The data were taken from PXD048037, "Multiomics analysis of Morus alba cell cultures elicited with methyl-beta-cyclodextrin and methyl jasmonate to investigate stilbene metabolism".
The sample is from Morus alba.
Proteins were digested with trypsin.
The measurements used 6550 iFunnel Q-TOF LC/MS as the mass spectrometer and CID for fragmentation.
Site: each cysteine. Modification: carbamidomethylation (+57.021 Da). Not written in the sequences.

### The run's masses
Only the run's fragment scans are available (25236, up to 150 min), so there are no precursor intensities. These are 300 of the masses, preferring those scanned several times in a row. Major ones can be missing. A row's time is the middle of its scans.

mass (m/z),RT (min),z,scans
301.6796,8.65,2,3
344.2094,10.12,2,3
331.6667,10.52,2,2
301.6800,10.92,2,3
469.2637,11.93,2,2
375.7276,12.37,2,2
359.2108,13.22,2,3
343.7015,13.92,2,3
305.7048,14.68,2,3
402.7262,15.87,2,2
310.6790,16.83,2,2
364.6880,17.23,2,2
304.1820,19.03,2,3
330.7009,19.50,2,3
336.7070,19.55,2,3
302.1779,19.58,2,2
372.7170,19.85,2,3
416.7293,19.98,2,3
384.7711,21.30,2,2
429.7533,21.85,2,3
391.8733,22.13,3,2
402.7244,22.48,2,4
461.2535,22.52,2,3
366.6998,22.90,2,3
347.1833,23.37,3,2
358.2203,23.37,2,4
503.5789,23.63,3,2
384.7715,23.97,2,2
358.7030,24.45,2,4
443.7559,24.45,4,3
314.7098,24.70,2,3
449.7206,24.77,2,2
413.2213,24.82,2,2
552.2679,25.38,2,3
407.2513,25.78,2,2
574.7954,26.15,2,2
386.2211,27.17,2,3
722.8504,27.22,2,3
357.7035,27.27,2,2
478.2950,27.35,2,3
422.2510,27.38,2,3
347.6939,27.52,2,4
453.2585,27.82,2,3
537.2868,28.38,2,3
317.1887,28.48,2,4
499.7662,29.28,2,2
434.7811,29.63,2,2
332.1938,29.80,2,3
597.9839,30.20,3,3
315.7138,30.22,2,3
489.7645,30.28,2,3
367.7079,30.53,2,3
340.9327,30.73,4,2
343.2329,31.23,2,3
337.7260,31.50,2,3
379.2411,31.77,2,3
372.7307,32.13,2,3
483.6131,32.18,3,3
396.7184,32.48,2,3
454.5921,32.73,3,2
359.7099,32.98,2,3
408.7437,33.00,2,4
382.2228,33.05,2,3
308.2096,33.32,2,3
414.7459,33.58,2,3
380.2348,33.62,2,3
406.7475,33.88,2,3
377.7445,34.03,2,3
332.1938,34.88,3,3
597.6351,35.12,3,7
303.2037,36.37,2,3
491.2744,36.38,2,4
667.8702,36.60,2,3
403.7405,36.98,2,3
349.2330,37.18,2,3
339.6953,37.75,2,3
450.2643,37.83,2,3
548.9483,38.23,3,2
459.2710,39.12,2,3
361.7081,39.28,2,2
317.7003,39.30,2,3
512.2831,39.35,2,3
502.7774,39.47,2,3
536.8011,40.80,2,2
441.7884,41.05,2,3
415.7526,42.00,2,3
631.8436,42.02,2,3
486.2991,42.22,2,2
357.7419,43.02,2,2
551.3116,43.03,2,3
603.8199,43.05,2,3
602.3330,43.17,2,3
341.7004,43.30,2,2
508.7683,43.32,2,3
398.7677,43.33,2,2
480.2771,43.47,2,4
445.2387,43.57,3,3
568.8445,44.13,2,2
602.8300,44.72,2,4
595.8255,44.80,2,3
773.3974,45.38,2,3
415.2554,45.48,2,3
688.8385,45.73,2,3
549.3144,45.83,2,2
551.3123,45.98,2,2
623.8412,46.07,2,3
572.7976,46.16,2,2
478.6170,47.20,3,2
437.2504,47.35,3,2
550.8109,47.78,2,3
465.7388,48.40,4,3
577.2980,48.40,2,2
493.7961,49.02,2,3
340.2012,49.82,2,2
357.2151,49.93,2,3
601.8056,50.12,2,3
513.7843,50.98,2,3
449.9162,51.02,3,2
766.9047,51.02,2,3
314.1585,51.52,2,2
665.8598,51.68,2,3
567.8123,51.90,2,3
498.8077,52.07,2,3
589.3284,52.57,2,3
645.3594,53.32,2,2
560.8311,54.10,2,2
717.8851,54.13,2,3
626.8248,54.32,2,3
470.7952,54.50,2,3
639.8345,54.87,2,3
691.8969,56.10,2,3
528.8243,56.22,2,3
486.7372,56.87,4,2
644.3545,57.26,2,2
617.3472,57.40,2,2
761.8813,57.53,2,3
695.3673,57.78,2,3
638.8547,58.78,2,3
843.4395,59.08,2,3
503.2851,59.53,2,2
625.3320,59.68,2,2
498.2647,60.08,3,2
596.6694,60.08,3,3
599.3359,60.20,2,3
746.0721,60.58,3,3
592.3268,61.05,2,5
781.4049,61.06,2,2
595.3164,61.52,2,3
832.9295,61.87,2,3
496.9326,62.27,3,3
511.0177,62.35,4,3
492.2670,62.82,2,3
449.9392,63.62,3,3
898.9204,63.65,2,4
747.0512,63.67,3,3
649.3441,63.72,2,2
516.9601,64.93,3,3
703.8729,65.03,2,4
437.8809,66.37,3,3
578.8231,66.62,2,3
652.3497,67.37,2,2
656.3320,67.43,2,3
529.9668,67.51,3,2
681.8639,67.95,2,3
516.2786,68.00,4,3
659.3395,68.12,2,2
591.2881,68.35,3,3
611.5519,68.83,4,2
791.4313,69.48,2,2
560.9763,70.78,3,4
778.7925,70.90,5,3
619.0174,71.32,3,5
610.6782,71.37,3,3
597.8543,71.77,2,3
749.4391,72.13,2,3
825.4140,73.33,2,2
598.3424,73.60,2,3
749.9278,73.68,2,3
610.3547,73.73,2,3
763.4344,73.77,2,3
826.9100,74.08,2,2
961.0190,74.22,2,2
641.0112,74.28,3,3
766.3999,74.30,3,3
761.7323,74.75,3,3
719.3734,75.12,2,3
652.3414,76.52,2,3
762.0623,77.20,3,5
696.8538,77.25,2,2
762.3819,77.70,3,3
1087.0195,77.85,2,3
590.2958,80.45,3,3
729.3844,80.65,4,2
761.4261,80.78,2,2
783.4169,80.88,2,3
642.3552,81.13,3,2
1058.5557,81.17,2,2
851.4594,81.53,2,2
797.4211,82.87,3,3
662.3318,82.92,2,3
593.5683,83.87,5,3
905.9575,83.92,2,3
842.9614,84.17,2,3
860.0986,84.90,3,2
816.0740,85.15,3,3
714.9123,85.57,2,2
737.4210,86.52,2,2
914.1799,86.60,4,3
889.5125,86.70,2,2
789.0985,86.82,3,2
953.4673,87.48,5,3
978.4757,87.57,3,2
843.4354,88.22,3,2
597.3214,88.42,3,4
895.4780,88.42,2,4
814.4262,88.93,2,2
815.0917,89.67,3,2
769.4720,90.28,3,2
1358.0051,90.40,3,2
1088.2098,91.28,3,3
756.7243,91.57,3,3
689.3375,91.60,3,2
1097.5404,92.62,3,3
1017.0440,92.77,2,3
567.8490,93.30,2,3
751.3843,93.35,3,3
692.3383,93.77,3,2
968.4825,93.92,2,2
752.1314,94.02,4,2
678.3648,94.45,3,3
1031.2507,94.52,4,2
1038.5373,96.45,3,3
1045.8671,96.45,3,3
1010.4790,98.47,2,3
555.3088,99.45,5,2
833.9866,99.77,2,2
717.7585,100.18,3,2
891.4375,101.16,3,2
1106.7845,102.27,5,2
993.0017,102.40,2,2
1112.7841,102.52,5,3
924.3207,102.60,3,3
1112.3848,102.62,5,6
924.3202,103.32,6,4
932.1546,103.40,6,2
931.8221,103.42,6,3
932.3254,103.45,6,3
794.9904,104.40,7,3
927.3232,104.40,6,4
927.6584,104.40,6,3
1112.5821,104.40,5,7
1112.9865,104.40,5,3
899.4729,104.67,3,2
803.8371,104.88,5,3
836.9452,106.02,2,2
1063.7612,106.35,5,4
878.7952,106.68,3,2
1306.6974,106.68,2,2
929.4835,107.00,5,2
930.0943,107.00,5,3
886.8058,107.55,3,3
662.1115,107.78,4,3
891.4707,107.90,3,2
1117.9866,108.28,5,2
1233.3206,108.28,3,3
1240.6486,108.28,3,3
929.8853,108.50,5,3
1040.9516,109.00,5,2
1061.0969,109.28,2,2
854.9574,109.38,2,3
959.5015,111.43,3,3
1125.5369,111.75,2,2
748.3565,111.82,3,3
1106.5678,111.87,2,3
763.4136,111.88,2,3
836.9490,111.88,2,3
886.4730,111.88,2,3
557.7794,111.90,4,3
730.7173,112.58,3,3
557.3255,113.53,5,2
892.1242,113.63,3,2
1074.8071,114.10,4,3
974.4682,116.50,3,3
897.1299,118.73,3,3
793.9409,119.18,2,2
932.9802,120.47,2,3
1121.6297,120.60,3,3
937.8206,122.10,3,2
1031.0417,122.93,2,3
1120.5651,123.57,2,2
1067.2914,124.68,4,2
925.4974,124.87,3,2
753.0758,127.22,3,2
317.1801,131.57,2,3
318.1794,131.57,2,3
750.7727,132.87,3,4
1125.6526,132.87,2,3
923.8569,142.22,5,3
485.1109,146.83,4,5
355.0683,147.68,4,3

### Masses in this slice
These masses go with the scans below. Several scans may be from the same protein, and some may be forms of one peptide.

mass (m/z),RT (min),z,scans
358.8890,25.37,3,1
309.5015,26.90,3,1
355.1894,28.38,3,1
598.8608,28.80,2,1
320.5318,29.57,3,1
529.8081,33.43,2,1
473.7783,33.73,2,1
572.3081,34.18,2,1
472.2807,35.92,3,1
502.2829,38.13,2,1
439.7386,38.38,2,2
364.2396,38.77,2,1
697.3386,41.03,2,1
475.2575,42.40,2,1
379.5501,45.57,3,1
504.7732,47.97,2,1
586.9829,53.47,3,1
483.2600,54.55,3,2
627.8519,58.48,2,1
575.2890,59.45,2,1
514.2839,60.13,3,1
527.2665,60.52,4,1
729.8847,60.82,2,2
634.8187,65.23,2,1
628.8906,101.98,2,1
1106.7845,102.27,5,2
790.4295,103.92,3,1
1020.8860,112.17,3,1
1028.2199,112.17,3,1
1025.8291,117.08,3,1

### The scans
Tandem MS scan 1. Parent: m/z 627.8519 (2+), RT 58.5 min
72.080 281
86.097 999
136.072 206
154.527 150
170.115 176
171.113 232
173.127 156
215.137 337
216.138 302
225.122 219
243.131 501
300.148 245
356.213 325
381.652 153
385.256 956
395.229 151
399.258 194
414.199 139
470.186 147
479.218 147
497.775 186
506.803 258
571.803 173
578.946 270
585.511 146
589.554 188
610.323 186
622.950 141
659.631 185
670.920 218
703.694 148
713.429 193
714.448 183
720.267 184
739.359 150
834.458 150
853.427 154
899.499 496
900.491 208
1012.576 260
Fragment ions: 385.26 [y3+ +PLR]; 713.43 [y6+ +NTI]; 899.50 [y8+ +GE]; 1012.58 [y9+ +L]; 243.13 [b2+ +EI]; 356.21 [b3+ +L]; 225.12 [b2-H2O+]; 395.23 [b4-H2O+]; 739.36 [b7-H2O+]; 853.43 [b8-NH3+]; 215.14 [a2+]; 171.11 [internal-LG]; 414.20 [internal-LGEN]; 86.10 [imm L/I]
Call: EILGENTIPLR
P(correct): 0.90
From: Putative ADP-ribosylation factor GTPase-activating protein AGD14 (L484_020842, W9QP13, Morus notabilis)

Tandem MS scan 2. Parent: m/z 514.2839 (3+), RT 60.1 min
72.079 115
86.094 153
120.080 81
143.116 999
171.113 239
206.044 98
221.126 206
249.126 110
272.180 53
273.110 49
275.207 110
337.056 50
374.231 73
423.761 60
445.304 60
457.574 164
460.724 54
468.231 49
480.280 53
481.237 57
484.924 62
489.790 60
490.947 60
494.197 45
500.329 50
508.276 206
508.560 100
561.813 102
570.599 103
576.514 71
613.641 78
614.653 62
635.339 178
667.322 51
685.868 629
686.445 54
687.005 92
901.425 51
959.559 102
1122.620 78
Fragment ions: 275.21 [y2+ +KK]; 959.56 [y10+]; 480.28 [y10++]; 1122.62 [y11+ +Y]; 561.81 [y11++]; 635.34 [y12++ +F]; 685.87 [y13++ +T]; 171.11 [b2+ +AV]; 143.12 [a2+]; 508.28 [prec-H2O+++]; 249.13 [internal-TF]; 72.08 [imm V]; 86.09 [imm L/I]; 120.08 [imm F]
Call: AVTFYDLGSAAGLKK
P(correct): 0.90
From: Elongation factor 1-delta (L484_005497, W9RY62, Morus notabilis)

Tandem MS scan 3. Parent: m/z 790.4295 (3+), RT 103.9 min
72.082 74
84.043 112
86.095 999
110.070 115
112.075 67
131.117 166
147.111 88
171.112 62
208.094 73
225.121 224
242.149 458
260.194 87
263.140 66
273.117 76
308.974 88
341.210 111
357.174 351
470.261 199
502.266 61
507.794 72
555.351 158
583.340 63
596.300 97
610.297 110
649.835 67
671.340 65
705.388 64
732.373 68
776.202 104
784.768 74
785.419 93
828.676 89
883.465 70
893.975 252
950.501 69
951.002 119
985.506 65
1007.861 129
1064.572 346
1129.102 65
Fragment ions: no ion series assigned
Call: unidentified

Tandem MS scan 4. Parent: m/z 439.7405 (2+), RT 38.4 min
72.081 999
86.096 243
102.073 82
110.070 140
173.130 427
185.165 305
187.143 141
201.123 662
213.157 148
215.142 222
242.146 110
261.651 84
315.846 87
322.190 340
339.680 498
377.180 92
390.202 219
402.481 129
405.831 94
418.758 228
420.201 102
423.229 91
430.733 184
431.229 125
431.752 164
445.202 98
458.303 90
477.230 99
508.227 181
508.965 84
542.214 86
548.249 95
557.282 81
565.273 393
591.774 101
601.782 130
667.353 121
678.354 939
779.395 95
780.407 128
Fragment ions: 322.19 [y2+ +FR]; 565.27 [y4+ +QD]; 678.35 [y5+ +I]; 339.68 [y5++]; 779.40 [y6+ +T]; 390.20 [y6++]; 201.12 [b2+ +VT]; 548.25 [y4-NH3+]; 173.13 [a2+]; 430.73 [prec-H2O++]; 431.23 [prec-NH3++]; 72.08 [imm V]; 86.10 [imm L/I]
Call: VTIQDFR
P(correct): 0.90
From: DEK-C domain-containing protein (L484_003140, W9SBG9, Morus notabilis)

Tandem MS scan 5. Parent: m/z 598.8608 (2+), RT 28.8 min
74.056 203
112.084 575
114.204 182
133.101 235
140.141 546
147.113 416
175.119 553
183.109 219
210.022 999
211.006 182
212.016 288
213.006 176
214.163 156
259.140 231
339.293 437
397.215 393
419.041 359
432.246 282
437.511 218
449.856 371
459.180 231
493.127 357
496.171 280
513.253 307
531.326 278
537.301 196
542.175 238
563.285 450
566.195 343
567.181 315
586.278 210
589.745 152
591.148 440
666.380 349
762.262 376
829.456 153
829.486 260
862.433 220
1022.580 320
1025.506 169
Fragment ions: 175.12 [y1+ +R]; 531.33 [y5+]; 666.38 [b6+]; 1022.58 [b10+]; 259.14 [y2-NH3+]
Call: VIRPAEVGVTR
P(correct): 0.60
From: Mitochondrial pyruvate carrier (L484_012453, W9R8X9, Morus notabilis), if the peptide is right

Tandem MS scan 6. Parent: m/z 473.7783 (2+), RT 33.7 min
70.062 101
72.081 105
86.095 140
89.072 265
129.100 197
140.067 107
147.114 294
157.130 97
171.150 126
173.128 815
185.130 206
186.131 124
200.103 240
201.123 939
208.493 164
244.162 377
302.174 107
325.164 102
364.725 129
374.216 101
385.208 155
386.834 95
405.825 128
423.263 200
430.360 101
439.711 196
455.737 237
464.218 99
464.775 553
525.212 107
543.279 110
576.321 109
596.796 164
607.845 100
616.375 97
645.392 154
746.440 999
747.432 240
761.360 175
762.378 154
Fragment ions: no ion series assigned
Call: no peptide assigned

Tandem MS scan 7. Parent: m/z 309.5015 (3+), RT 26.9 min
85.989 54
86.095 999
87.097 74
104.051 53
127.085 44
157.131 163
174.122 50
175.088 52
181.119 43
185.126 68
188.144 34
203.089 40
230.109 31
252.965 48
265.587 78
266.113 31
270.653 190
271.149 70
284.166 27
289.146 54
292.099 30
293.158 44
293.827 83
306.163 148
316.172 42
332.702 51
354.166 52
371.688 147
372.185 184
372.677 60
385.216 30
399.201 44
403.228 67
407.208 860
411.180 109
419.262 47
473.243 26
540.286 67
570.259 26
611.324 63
Fragment ions: 403.23 [y3+ +LDR]; 540.29 [y4+ +H]; 270.65 [y4++]; 611.32 [y5+ +A]; 306.16 [y5++]; 371.69 [y6++ +M]; 407.21 [y7++ +A]; 185.13 [b2+ +LA]; 316.17 [b3+ +M]; 385.22 [y3-H2O+]; 157.13 [a2+]; 411.18 [internal-AMAH]; 86.10 [imm L/I]; 104.05 [imm M]; 87.10 [imm L/I isotope]
Call: LAMAHLDR
P(correct): 0.99
From: U3 small nucleolar RNA-interacting protein 2 (L484_026018, W9R7L4, Morus notabilis)

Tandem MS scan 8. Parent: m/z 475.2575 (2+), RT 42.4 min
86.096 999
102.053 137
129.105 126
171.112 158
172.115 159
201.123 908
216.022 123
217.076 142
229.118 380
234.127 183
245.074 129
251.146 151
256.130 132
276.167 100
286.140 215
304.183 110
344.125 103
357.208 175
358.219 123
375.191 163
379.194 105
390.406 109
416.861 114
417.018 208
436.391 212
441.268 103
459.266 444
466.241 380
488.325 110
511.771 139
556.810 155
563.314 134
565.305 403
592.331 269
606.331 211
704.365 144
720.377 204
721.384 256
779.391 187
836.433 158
Fragment ions: 466.24 [y4+]; 565.31 [y5+ +V]; 779.39 [y7+ +DV]; 836.43 [y8+ +G]; 171.11 [b2+ +IG]; 286.14 [b3+ +D]; 86.10 [imm L/I]
Call: IGDVVSGFR
P(correct): 0.99
From: UVR domain-containing protein (L484_010284, W9QY16, Morus notabilis)

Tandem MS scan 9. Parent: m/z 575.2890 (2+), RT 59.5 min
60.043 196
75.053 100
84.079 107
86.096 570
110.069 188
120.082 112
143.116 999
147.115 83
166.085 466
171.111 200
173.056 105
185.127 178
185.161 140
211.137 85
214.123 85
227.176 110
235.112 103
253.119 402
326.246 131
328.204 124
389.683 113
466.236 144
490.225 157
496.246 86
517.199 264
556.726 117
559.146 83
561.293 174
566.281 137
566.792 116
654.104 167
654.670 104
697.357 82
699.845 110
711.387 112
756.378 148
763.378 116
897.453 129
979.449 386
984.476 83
Fragment ions: 166.09 [y1+ +F]; 253.12 [y2+ +S]; 763.38 [y6+]; 979.45 [y8+ +SE]; 490.23 [y8++]; 171.11 [b2+ +GL]; 897.45 [b8+]; 984.48 [b9+ +S]; 143.12 [a2+]; 566.28 [prec-H2O++]; 517.20 [internal-SEYH]; 60.04 [imm S]; 86.10 [imm L/I]; 110.07 [imm H]; 120.08 [imm F]
Call: GLSEYHPISF
P(correct): 0.25
From: Alpha-L-arabinofuranosidase B arabinose-binding domain-containing protein (L484_007961, W9QXE7, Morus notabilis), if the peptide is right

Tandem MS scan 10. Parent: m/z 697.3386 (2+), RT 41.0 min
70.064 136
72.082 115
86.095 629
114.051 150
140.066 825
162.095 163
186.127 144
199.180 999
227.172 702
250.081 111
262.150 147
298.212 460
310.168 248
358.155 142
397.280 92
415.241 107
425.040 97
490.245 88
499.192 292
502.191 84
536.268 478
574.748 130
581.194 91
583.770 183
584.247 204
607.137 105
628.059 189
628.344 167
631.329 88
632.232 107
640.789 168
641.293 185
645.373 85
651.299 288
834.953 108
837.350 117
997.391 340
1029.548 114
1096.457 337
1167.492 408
Fragment ions: 536.27 [y4+]; 651.30 [y5+ +D]; 837.35 [y7+ +AD]; 997.39 [y8+ +C]; 499.19 [y8++]; 1096.46 [y9+ +V]; 1167.49 [y10+ +A]; 584.25 [y10++]; 640.79 [y11++ +I]; 227.17 [b2+ +II]; 298.21 [b3+ +A]; 397.28 [b4+ +V]; 628.34 [b6+ +CA]; 199.18 [a2+]; 70.06 [imm P]; 72.08 [imm V]; 86.10 [imm L/I]; 641.29 [y11++ isotope]
Call: IIAVCADDPEYK
P(correct): 0.99
From: a variant or close relative of inorganic diphosphatase (L484_008915, W9RSX5, Morus notabilis)

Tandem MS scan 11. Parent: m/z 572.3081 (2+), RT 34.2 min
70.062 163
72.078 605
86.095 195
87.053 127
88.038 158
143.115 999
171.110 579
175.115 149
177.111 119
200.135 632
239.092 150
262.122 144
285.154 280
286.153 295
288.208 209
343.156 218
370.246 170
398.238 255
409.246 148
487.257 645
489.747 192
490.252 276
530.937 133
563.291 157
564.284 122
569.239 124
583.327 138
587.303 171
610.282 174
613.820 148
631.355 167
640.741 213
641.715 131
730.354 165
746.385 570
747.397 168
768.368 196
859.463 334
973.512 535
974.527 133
Fragment ions: 288.21 [y2+ +LR]; 631.36 [y6+]; 746.39 [y7+ +D]; 859.46 [y8+ +I]; 973.51 [y9+ +N]; 487.26 [y9++]; 171.11 [b2+ +AV]; 285.15 [b3+ +N]; 398.24 [b4+ +I]; 610.28 [b6-NH3+]; 143.12 [a2+]; 370.25 [a4+]; 72.08 [imm V]; 86.10 [imm L/I]; 88.04 [imm D]
Call: AVNIDNAGTLR
P(correct): 0.99
From: Eukaryotic translation initiation factor 4G (L484_008016, W9QJ22, Morus notabilis)

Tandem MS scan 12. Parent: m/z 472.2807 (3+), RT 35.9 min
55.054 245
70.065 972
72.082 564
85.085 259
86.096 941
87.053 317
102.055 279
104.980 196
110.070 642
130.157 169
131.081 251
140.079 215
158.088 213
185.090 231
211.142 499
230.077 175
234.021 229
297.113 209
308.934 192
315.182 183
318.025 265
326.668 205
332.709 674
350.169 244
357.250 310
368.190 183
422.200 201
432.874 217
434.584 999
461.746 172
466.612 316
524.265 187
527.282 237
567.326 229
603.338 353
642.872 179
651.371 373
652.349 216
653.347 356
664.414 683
Fragment ions: 357.25 [y3+ +PLK]; 664.41 [y6+ +AVH]; 332.71 [y6++]; 567.33 [y11++]; 651.37 [y13++ +PA]; 434.58 [y13+++]; 211.14 [b2+ +IP]; 652.35 [b7+]; 70.07 [imm P]; 72.08 [imm V]; 86.10 [imm L/I]; 110.07 [imm H]
Call: IPAAQNGVAVHPLK
P(correct): 0.90
From: U3 small nucleolar RNA-interacting protein 2 (L484_026018, W9R7L4, Morus notabilis)

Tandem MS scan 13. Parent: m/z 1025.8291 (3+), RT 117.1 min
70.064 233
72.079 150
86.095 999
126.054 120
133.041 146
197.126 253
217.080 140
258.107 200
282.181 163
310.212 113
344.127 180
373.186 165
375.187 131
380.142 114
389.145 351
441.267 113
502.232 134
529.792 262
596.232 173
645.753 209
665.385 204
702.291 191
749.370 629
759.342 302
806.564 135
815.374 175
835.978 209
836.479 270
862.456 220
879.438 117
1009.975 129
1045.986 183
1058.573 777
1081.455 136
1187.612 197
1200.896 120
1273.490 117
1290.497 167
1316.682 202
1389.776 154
Fragment ions: 749.37 [y6+]; 375.19 [y6++]; 862.46 [y7+ +L]; 1058.57 [y9+ +PV]; 529.79 [y9++]; 1187.61 [y10+ +E]; 1290.50 [b11+]; 197.13 [b2-H2O+]; 258.11 [internal-QE]; 310.21 [internal-PVL]; 344.13 [internal-DPM]; 373.19 [internal-IMQ]; 389.15 [internal-MQE]; 441.27 [internal-DVLI]; 502.23 [internal-IMQE]; 70.06 [imm P]; 72.08 [imm V]; 86.10 [imm L/I]; 133.04 [imm C(cam)]
Call: TLCEDNDPMDVLIIMQEPVLPGCFLR
P(correct): 0.60
From: inorganic diphosphatase (L484_008915, W9RSX5, Morus notabilis), if the peptide is right

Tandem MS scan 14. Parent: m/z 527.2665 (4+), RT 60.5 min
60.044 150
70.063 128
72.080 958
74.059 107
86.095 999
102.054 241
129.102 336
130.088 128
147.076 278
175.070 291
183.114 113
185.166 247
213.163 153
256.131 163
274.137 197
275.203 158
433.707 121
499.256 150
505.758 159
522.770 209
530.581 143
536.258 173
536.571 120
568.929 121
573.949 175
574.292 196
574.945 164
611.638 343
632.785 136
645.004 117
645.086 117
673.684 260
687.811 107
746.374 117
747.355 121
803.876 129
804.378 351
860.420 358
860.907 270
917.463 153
Fragment ions: 74.06 [y1++ +K]; 275.20 [y2+ +K]; 433.71 [y7++]; 632.79 [y10++ +PWD]; 746.37 [y12++ +VK]; 803.88 [y13++ +D]; 536.26 [y13+++]; 860.42 [y14++ +L]; 573.95 [y14+++]; 611.64 [y15+++ +L]; 673.68 [y17+++ +SV]; 175.07 [b2+ +SS]; 274.14 [b3+ +V]; 129.10 [y1-H2O+]; 130.09 [y1-NH3+]; 687.81 [y11-H2O++]; 256.13 [b3-H2O+]; 60.04 [a1+]; 147.08 [a2+]; 522.77 [prec-H2O++++]; 70.06 [imm P]; 72.08 [imm V]; 86.10 [imm L/I]; 102.05 [imm E]
Call: SSVLLDVKPWDDETDMKK
P(correct): 0.99
From: Elongation factor 1-delta (L484_005497, W9RY62, Morus notabilis)

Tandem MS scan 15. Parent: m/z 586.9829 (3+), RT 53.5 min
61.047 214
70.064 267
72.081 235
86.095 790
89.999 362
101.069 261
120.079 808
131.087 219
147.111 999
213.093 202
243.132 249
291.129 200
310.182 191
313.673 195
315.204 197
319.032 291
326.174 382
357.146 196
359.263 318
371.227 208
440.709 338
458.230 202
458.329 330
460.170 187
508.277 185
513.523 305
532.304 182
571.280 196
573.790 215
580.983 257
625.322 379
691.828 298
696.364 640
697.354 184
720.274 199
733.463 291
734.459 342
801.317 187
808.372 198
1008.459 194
Fragment ions: 147.11 [y1+ +K]; 359.26 [y3+ +LV]; 458.33 [y4+ +V]; 733.46 [y6+ +FQ]; 625.32 [b5+]; 696.36 [b6+ +A]; 440.71 [b8-H2O++]; 1008.46 [b9-H2O+]; 691.83 [b12-H2O++]; 580.98 [prec-H2O+++]; 70.06 [imm P]; 72.08 [imm V]; 86.10 [imm L/I]; 101.07 [imm Q]; 120.08 [imm F]
Call: IREPEASDQFQVLVK
P(correct): 0.90
From: U3 small nucleolar RNA-interacting protein 2 (L484_026018, W9R7L4, Morus notabilis)

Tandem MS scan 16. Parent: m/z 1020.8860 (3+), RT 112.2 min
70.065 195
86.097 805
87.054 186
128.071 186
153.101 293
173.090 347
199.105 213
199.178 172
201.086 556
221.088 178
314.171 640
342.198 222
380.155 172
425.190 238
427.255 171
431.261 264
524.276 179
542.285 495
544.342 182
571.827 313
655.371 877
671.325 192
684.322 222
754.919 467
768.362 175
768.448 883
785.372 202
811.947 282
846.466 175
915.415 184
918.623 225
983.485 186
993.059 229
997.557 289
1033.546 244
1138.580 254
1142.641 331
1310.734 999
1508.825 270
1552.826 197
Fragment ions: 431.26 [y4+]; 544.34 [y5+ +L]; 1142.64 [y11+]; 571.83 [y11++]; 1508.83 [y15+]; 754.92 [y15++]; 811.95 [y16++ +N]; 201.09 [b2+ +AE]; 314.17 [b3+ +I]; 542.29 [b5+ +VE]; 655.37 [b6+ +L]; 768.45 [b7+ +I]; 997.56 [b9+ +TQ]; 1310.73 [b12+ +LEA]; 1552.83 [b14+ +QN]; 1138.58 [y22-NH3++]; 524.28 [b5-H2O+]; 173.09 [a2+]; 70.07 [imm P]; 86.10 [imm L/I]; 87.05 [imm N]
Call: AEIVELITQLEAQNPTPAPTEALSLLNGK
P(correct): 0.90
From: Plastid-lipid-associated protein (L484_014140, W9R965, Morus notabilis)

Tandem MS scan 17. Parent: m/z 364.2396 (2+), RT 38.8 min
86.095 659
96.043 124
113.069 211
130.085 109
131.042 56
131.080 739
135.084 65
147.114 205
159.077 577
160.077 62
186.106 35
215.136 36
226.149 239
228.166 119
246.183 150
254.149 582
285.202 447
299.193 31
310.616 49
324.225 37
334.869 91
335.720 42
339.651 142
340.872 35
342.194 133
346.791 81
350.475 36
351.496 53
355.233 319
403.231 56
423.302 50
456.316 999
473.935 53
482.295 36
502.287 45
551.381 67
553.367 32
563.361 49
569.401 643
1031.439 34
Fragment ions: 147.11 [y1+ +K]; 246.18 [y2+ +V]; 456.32 [y4+ +PL]; 569.40 [y5+ +L]; 285.20 [y5++]; 159.08 [b2+ +GT]; 482.30 [b5+ +LPL]; 130.09 [y1-NH3+]; 254.15 [b3-H2O+]; 563.36 [b6-H2O+]; 131.08 [a2+]; 355.23 [prec-H2O++]; 324.23 [internal-LPL]; 86.10 [imm L/I]
Call: GTLPLVK
P(correct): 0.85
From: Plastid-lipid-associated protein (L484_014140, W9R965, Morus notabilis)

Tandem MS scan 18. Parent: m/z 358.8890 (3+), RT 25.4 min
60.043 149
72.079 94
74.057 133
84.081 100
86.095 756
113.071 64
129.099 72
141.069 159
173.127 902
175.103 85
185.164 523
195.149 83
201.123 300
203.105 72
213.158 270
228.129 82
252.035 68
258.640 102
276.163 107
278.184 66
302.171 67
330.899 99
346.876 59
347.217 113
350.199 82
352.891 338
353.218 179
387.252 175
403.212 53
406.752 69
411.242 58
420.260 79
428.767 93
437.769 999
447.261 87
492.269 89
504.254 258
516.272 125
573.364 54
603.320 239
Fragment ions: 573.36 [y5+]; 387.25 [y7++ +TV]; 437.77 [y8++ +T]; 201.12 [b2+ +SL]; 302.17 [b3+ +T]; 403.21 [b4+ +T]; 428.77 [y8-H2O++]; 60.04 [a1+]; 173.13 [a2+]; 352.89 [prec-H2O+++]; 353.22 [prec-NH3+++]; 72.08 [imm V]; 84.08 [imm K-NH3]; 86.10 [imm L/I]
Call: SLTTVQGLKK
P(correct): 0.80
From: Protein translation factor SUI1-1-like protein (L484_018261, W9SAM2, Morus notabilis), if the peptide is right

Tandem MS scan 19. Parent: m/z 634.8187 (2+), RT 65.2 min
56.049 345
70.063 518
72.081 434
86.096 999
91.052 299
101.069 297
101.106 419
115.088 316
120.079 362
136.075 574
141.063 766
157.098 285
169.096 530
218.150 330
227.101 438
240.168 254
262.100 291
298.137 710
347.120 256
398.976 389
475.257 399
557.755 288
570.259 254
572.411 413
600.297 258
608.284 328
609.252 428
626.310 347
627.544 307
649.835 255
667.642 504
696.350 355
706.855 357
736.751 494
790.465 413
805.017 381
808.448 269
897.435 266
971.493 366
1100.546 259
Fragment ions: 218.15 [y2+ +AK]; 808.45 [y7+]; 971.49 [y8+ +Y]; 1100.55 [y9+ +E]; 169.10 [b2+ +AP]; 298.14 [b3+ +E]; 626.31 [prec-NH3++]; 70.06 [imm P]; 86.10 [imm L/I]; 101.11 [imm K]; 120.08 [imm F]; 136.08 [imm Y]
Call: APEYLGCIFAK
P(correct): 0.45
From: Eukaryotic translation initiation factor 4G (L484_008016, W9QJ22, Morus notabilis), if the peptide is right

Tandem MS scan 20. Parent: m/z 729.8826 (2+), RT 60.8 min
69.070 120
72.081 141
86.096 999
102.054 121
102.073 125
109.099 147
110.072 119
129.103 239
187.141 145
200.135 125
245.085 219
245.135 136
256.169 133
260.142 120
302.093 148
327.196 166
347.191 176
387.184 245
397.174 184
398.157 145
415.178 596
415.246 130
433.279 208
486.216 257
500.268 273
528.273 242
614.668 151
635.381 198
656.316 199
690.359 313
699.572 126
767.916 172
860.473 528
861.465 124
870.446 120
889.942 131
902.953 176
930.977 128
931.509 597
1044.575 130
Fragment ions: 347.19 [y3+ +EAK]; 690.36 [y6+ +TLE]; 860.47 [y8+ +GL]; 931.51 [y9+ +A]; 1044.58 [y10+ +I]; 415.18 [b4+]; 528.27 [b5+ +I]; 656.32 [b7+ +AG]; 870.45 [b9+ +LT]; 200.14 [y2-H2O+]; 397.17 [b4-H2O+]; 387.18 [a4+]; 500.27 [a5+]; 302.09 [internal-GDE]; 86.10 [imm L/I]; 102.05 [imm E]
Call: IGDEIAGLTLEEAK
P(correct): 0.90
From: 50S ribosomal protein L12-1 (L484_020519, W9SPV7, Morus notabilis)

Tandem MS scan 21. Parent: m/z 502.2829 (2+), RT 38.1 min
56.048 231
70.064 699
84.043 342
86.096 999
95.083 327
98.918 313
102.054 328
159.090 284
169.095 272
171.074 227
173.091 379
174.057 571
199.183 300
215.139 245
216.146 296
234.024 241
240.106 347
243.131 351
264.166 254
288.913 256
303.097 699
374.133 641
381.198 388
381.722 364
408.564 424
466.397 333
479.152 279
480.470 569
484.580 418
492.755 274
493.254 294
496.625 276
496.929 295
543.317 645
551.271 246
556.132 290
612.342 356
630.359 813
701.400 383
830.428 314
Fragment ions: no ion series assigned
Call: none found

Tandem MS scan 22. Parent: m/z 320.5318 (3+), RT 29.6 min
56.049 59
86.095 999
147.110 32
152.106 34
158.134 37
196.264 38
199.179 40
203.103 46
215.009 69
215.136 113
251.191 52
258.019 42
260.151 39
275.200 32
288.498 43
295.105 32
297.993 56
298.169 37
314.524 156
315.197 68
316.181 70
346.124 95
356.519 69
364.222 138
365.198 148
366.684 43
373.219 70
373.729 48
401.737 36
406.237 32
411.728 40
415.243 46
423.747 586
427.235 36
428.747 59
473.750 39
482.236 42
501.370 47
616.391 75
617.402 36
Fragment ions: 147.11 [y1+ +K]; 501.37 [y4+ +KIL]; 251.19 [y4++]; 373.22 [y6++ +DE]; 215.14 [b2+ +TI]; 364.22 [y6-H2O++]; 314.52 [prec-H2O+++]; 86.10 [imm L/I]
Call: TIDEKILK
P(correct): 0.65
From: Glutamyl-tRNA(Gln) amidotransferase subunit B, chloroplastic/mitochondrial (GATB, W9SGF2, Morus notabilis), if the peptide is right

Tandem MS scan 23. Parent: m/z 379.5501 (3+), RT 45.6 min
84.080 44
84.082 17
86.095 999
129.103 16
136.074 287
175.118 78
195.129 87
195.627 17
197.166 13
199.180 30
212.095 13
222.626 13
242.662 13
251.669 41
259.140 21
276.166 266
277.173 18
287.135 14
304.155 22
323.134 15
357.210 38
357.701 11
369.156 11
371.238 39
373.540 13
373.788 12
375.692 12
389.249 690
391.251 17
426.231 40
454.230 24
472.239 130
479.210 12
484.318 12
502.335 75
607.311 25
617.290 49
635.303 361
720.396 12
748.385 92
Fragment ions: 175.12 [y1+ +R]; 276.17 [y2+ +T]; 389.25 [y3+ +L]; 195.13 [y3++]; 502.34 [y4+ +L]; 251.67 [y4++]; 357.21 [b3+ +KLD]; 472.24 [b4+ +D]; 635.30 [b5+ +Y]; 748.39 [b6+ +L]; 259.14 [y2-NH3+]; 371.24 [y3-H2O+]; 484.32 [y4-H2O+]; 242.66 [y4-H2O++]; 454.23 [b4-H2O+]; 617.29 [b5-H2O+]; 607.31 [a5+]; 720.40 [a6+]; 373.54 [prec-H2O+++]; 84.08 [imm K-NH3]; 86.10 [imm L/I]; 136.07 [imm Y]
Call: KLDDYLLTR
P(correct): 0.99
From: Elongation factor 1-delta (L484_005497, W9RY62, Morus notabilis)

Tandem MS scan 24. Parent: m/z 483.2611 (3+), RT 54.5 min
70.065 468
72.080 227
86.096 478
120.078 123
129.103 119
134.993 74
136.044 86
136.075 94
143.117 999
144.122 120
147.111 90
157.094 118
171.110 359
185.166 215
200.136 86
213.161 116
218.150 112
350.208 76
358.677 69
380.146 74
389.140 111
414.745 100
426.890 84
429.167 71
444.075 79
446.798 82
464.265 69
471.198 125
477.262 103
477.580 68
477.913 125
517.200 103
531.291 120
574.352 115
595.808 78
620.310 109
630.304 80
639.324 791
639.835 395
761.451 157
Fragment ions: 147.11 [y1+ +K]; 218.15 [y2+ +A]; 761.45 [y7+]; 531.29 [y9++ +YH]; 595.81 [y10++ +E]; 639.32 [y11++ +S]; 171.11 [b2+ +GL]; 129.10 [y1-H2O+]; 200.14 [y2-H2O+]; 143.12 [a2+]; 477.58 [prec-NH3+++]; 517.20 [internal-SEYH]; 70.07 [imm P]; 72.08 [imm V]; 86.10 [imm L/I]; 120.08 [imm F]; 136.08 [imm Y]; 144.12 [a2+ isotope]
Call: GLSEYHPISFVAK
P(correct): 0.95
From: Alpha-L-arabinofuranosidase B arabinose-binding domain-containing protein (L484_007961, W9QXE7, Morus notabilis)

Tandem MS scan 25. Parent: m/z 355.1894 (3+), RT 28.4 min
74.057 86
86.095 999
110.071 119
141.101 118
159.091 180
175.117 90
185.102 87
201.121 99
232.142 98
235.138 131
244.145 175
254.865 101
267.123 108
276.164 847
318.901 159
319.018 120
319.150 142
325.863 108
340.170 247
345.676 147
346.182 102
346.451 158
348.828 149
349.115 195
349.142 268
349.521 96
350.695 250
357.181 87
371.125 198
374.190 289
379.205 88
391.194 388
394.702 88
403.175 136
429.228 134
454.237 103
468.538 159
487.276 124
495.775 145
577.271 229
Fragment ions: 175.12 [y1+ +R]; 276.16 [y2+ +T]; 391.19 [y3+ +D]; 577.27 [y4+ +W]; 345.68 [y5++ +L]; 374.19 [b3+ +HVH]; 487.28 [b4+ +L]; 244.15 [b4++]; 394.70 [b6++ +WD]; 235.14 [b4-H2O++]; 86.10 [imm L/I]; 110.07 [imm H]; 159.09 [imm W]
Call: HVHLWDTR
P(correct): 0.90
From: U3 small nucleolar RNA-interacting protein 2 (L484_026018, W9R7L4, Morus notabilis)

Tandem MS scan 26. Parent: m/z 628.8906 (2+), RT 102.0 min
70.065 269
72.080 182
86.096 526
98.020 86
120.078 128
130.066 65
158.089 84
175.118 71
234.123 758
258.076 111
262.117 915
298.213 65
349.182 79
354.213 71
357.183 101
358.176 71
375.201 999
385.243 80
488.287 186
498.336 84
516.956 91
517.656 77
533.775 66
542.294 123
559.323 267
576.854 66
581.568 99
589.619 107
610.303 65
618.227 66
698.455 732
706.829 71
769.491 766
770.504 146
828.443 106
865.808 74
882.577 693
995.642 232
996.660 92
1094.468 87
Fragment ions: 175.12 [y1+ +R]; 698.46 [y6+]; 769.49 [y7+ +A]; 385.24 [y7++]; 882.58 [y8+ +L]; 995.64 [y9+ +L]; 498.34 [y9++]; 262.12 [b2+ +NF]; 375.20 [b3+ +L]; 488.29 [b4+ +L]; 559.32 [b5+ +A]; 358.18 [b3-NH3+]; 542.29 [b5-NH3+]; 234.12 [a2+]; 298.21 [internal-LLA]; 70.07 [imm P]; 86.10 [imm L/I]; 120.08 [imm F]
Call: NFLLAPLLSLR
P(correct): 0.99
From: Alpha-L-arabinofuranosidase B arabinose-binding domain-containing protein (L484_007961, W9QXE7, Morus notabilis)

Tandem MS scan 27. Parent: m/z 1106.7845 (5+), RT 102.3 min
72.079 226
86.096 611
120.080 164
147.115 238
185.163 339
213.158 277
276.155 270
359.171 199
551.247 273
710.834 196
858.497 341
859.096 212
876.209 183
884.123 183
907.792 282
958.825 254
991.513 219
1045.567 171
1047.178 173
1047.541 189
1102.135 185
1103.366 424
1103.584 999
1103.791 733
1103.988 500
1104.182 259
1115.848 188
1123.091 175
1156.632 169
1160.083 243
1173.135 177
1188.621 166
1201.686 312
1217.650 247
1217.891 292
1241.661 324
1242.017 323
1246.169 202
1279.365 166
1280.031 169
Fragment ions: no ion series assigned
Call: no confident match

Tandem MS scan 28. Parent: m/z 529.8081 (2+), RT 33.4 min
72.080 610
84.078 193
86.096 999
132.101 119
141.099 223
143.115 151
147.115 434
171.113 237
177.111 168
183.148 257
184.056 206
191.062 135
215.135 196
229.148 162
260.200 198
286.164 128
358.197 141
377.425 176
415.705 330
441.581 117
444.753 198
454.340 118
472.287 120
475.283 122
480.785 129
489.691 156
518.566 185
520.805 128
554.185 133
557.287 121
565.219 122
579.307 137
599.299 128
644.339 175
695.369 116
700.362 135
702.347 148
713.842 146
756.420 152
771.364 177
Fragment ions: 147.12 [y1+ +K]; 260.20 [y2+ +L]; 444.75 [y7++]; 171.11 [b2+ +VA]; 557.29 [b5+ +EKE]; 143.12 [a2+]; 520.81 [prec-H2O++]; 72.08 [imm V]; 86.10 [imm L/I]
Call: VAEKEELLK
P(correct): 0.85
Runners-up: IGESAEVLLK, 0.05
The fragments do not clearly separate these candidates.
From: Mitochondrial pyruvate carrier (L484_012453, W9R8X9, Morus notabilis)

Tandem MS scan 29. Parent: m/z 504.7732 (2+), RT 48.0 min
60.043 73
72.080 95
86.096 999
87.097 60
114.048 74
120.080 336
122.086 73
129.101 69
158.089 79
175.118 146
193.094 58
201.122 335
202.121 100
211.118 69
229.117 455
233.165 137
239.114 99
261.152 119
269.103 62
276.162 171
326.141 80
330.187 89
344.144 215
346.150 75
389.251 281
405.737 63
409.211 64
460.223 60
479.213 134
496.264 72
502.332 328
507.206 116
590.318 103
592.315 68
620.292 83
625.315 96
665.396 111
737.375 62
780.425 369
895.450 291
Compared with scan 23, the neutral mass is about 128.10 Da lighter. The peaks in common include scan 23's y1+, y2+, y3+ and y4+. Shifted by that mass: scan 23's b3+ to 229.12 (b2+ here), b4+ to 344.14 (b3+ here), b5+ to 507.21 (b4+ here), b6+ to 620.29 (b5+ here).
Fragment ions: 175.12 [y1+ +R]; 276.16 [y2+ +T]; 389.25 [y3+ +L]; 502.33 [y4+ +L]; 665.40 [y5+ +Y]; 780.43 [y6+ +D]; 895.45 [y7+ +D]; 229.12 [b2+ +LD]; 344.14 [b3+ +D]; 507.21 [b4+ +Y]; 620.29 [b5+ +L]; 201.12 [a2+]; 479.21 [a4+]; 86.10 [imm L/I]
Call: LDDYLLTR
P(correct): 0.99
From: Elongation factor 1-delta (L484_005497, W9RY62, Morus notabilis)

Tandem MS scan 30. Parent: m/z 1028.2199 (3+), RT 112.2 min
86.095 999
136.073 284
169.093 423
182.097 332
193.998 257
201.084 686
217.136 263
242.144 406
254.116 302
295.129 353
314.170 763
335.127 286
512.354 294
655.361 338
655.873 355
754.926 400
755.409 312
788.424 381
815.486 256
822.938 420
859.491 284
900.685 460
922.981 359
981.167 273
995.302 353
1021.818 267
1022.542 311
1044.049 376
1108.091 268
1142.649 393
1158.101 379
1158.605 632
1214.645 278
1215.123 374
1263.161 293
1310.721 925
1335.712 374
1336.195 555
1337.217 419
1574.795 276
Fragment ions: 815.49 [y8+]; 1142.65 [y11+ +PTE]; 1310.72 [y13+ +PA]; 655.87 [y13++]; 754.93 [y15++ +PT]; 1158.10 [y22++]; 1214.65 [y23++ +I]; 1335.71 [y25++ +EL]; 201.08 [b2+ +AE]; 314.17 [b3+ +I]; 655.36 [b6+ +VEL]; 1574.80 [b14+]; 1022.54 [prec-NH3+++]; 86.10 [imm L/I]; 1158.61 [y22++ isotope]
Call: AEIVELITQLEAQNPTPAPTEALSLLNGK with a sodium ion in place of a proton (+21.982 Da); the site is not settled
P(correct): 0.40
From: Plastid-lipid-associated protein (L484_014140, W9R965, Morus notabilis), if the peptide is right

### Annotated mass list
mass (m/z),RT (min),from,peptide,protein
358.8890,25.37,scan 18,SLTTVQGLKK (uncertain),"Protein translation factor SUI1-1-like protein (W9SAM2), if the peptide is right"
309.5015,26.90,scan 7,LAMAHLDR,U3 small nucleolar RNA-interacting protein 2 (W9R7L4)
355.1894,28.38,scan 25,HVHLWDTR,U3 small nucleolar RNA-interacting protein 2 (W9R7L4)
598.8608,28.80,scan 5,VIRPAEVGVTR (uncertain),"Mitochondrial pyruvate carrier (W9R8X9), if the peptide is right"
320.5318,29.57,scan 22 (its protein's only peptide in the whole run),TIDEKILK (uncertain),"GATB, if the peptide is right (rests on one peptide)"
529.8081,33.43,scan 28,VAEKEELLK,Mitochondrial pyruvate carrier (W9R8X9)
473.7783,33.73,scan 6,unknown,-
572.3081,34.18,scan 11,AVNIDNAGTLR,Eukaryotic translation initiation factor 4G (W9QJ22)
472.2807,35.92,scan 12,IPAAQNGVAVHPLK,U3 small nucleolar RNA-interacting protein 2 (W9R7L4)
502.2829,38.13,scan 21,unknown,-
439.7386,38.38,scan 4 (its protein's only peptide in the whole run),VTIQDFR,DEK-C domain-containing protein (W9SBG9) (rests on one peptide)
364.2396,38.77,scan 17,GTLPLVK,Plastid-lipid-associated protein (W9R965)
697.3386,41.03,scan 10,IIAVCADDPEYK,a variant or close relative of inorganic diphosphatase (W9RSX5)
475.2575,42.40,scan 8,IGDVVSGFR,UVR domain-containing protein (W9QY16)
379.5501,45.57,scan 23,KLDDYLLTR,Elongation factor 1-delta (W9RY62)
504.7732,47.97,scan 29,LDDYLLTR,Elongation factor 1-delta (W9RY62)
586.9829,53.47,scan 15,IREPEASDQFQVLVK,U3 small nucleolar RNA-interacting protein 2 (W9R7L4)
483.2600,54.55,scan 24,GLSEYHPISFVAK,Alpha-L-arabinofuranosidase B arabinose-binding domain-containing protein (W9QXE7)
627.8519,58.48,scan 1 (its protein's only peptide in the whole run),EILGENTIPLR,Putative ADP-ribosylation factor GTPase-activating protein AGD14 (W9QP13) (rests on one peptide)
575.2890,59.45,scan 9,GLSEYHPISF (only a guess),"Alpha-L-arabinofuranosidase B arabinose-binding domain-containing protein (W9QXE7), if the peptide is right"
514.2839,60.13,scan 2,AVTFYDLGSAAGLKK,Elongation factor 1-delta (W9RY62)
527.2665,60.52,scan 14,SSVLLDVKPWDDETDMKK,Elongation factor 1-delta (W9RY62)
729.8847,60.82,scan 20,IGDEIAGLTLEEAK,50S ribosomal protein L12-1 (W9SPV7)
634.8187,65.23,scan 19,APEYLGCIFAK (only a guess),"Eukaryotic translation initiation factor 4G (W9QJ22), if the peptide is right"
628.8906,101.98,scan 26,NFLLAPLLSLR,Alpha-L-arabinofuranosidase B arabinose-binding domain-containing protein (W9QXE7)
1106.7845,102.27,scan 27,unknown,-
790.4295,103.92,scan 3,unknown,-
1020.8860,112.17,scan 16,AEIVELITQLEAQNPTPAPTEALSLLNGK,Plastid-lipid-associated protein (W9R965)
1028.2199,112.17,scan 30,AEIVELITQLEAQNPTPAPTEALSLLNGK with a sodium ion in place of a proton (+21.982 Da) (unlocalised) (only a guess),"Plastid-lipid-associated protein (W9R965), if the peptide is right"
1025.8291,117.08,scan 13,TLCEDNDPMDVLIIMQEPVLPGCFLR (uncertain),"inorganic diphosphatase (W9RSX5), if the peptide is right"

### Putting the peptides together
- Scans 2, 14, 23 and 29: 4 peptides of Elongation factor 1-delta (L484_005497, W9RY62, Morus notabilis). These scans cover residues 2-24 and 139-156 of its 241 residues.
- Scans 7, 12, 15 and 25: 4 peptides of U3 small nucleolar RNA-interacting protein 2 (L484_026018, W9R7L4, Morus notabilis). These scans cover residues 83-90, 144-158, 244-251 and 499-512 of its 514 residues.
- Scans 16 and 17: 2 peptides of Plastid-lipid-associated protein (L484_014140, W9R965, Morus notabilis). These scans cover residues 123-151 and 169-175 of its 324 residues. Scan 30 may belong here too.
- Scans 24 and 26: 2 peptides of Alpha-L-arabinofuranosidase B arabinose-binding domain-containing protein (L484_007961, W9QXE7, Morus notabilis). These scans cover residues 814-826 and 831-841 of its 853 residues. Scan 9 may belong here too.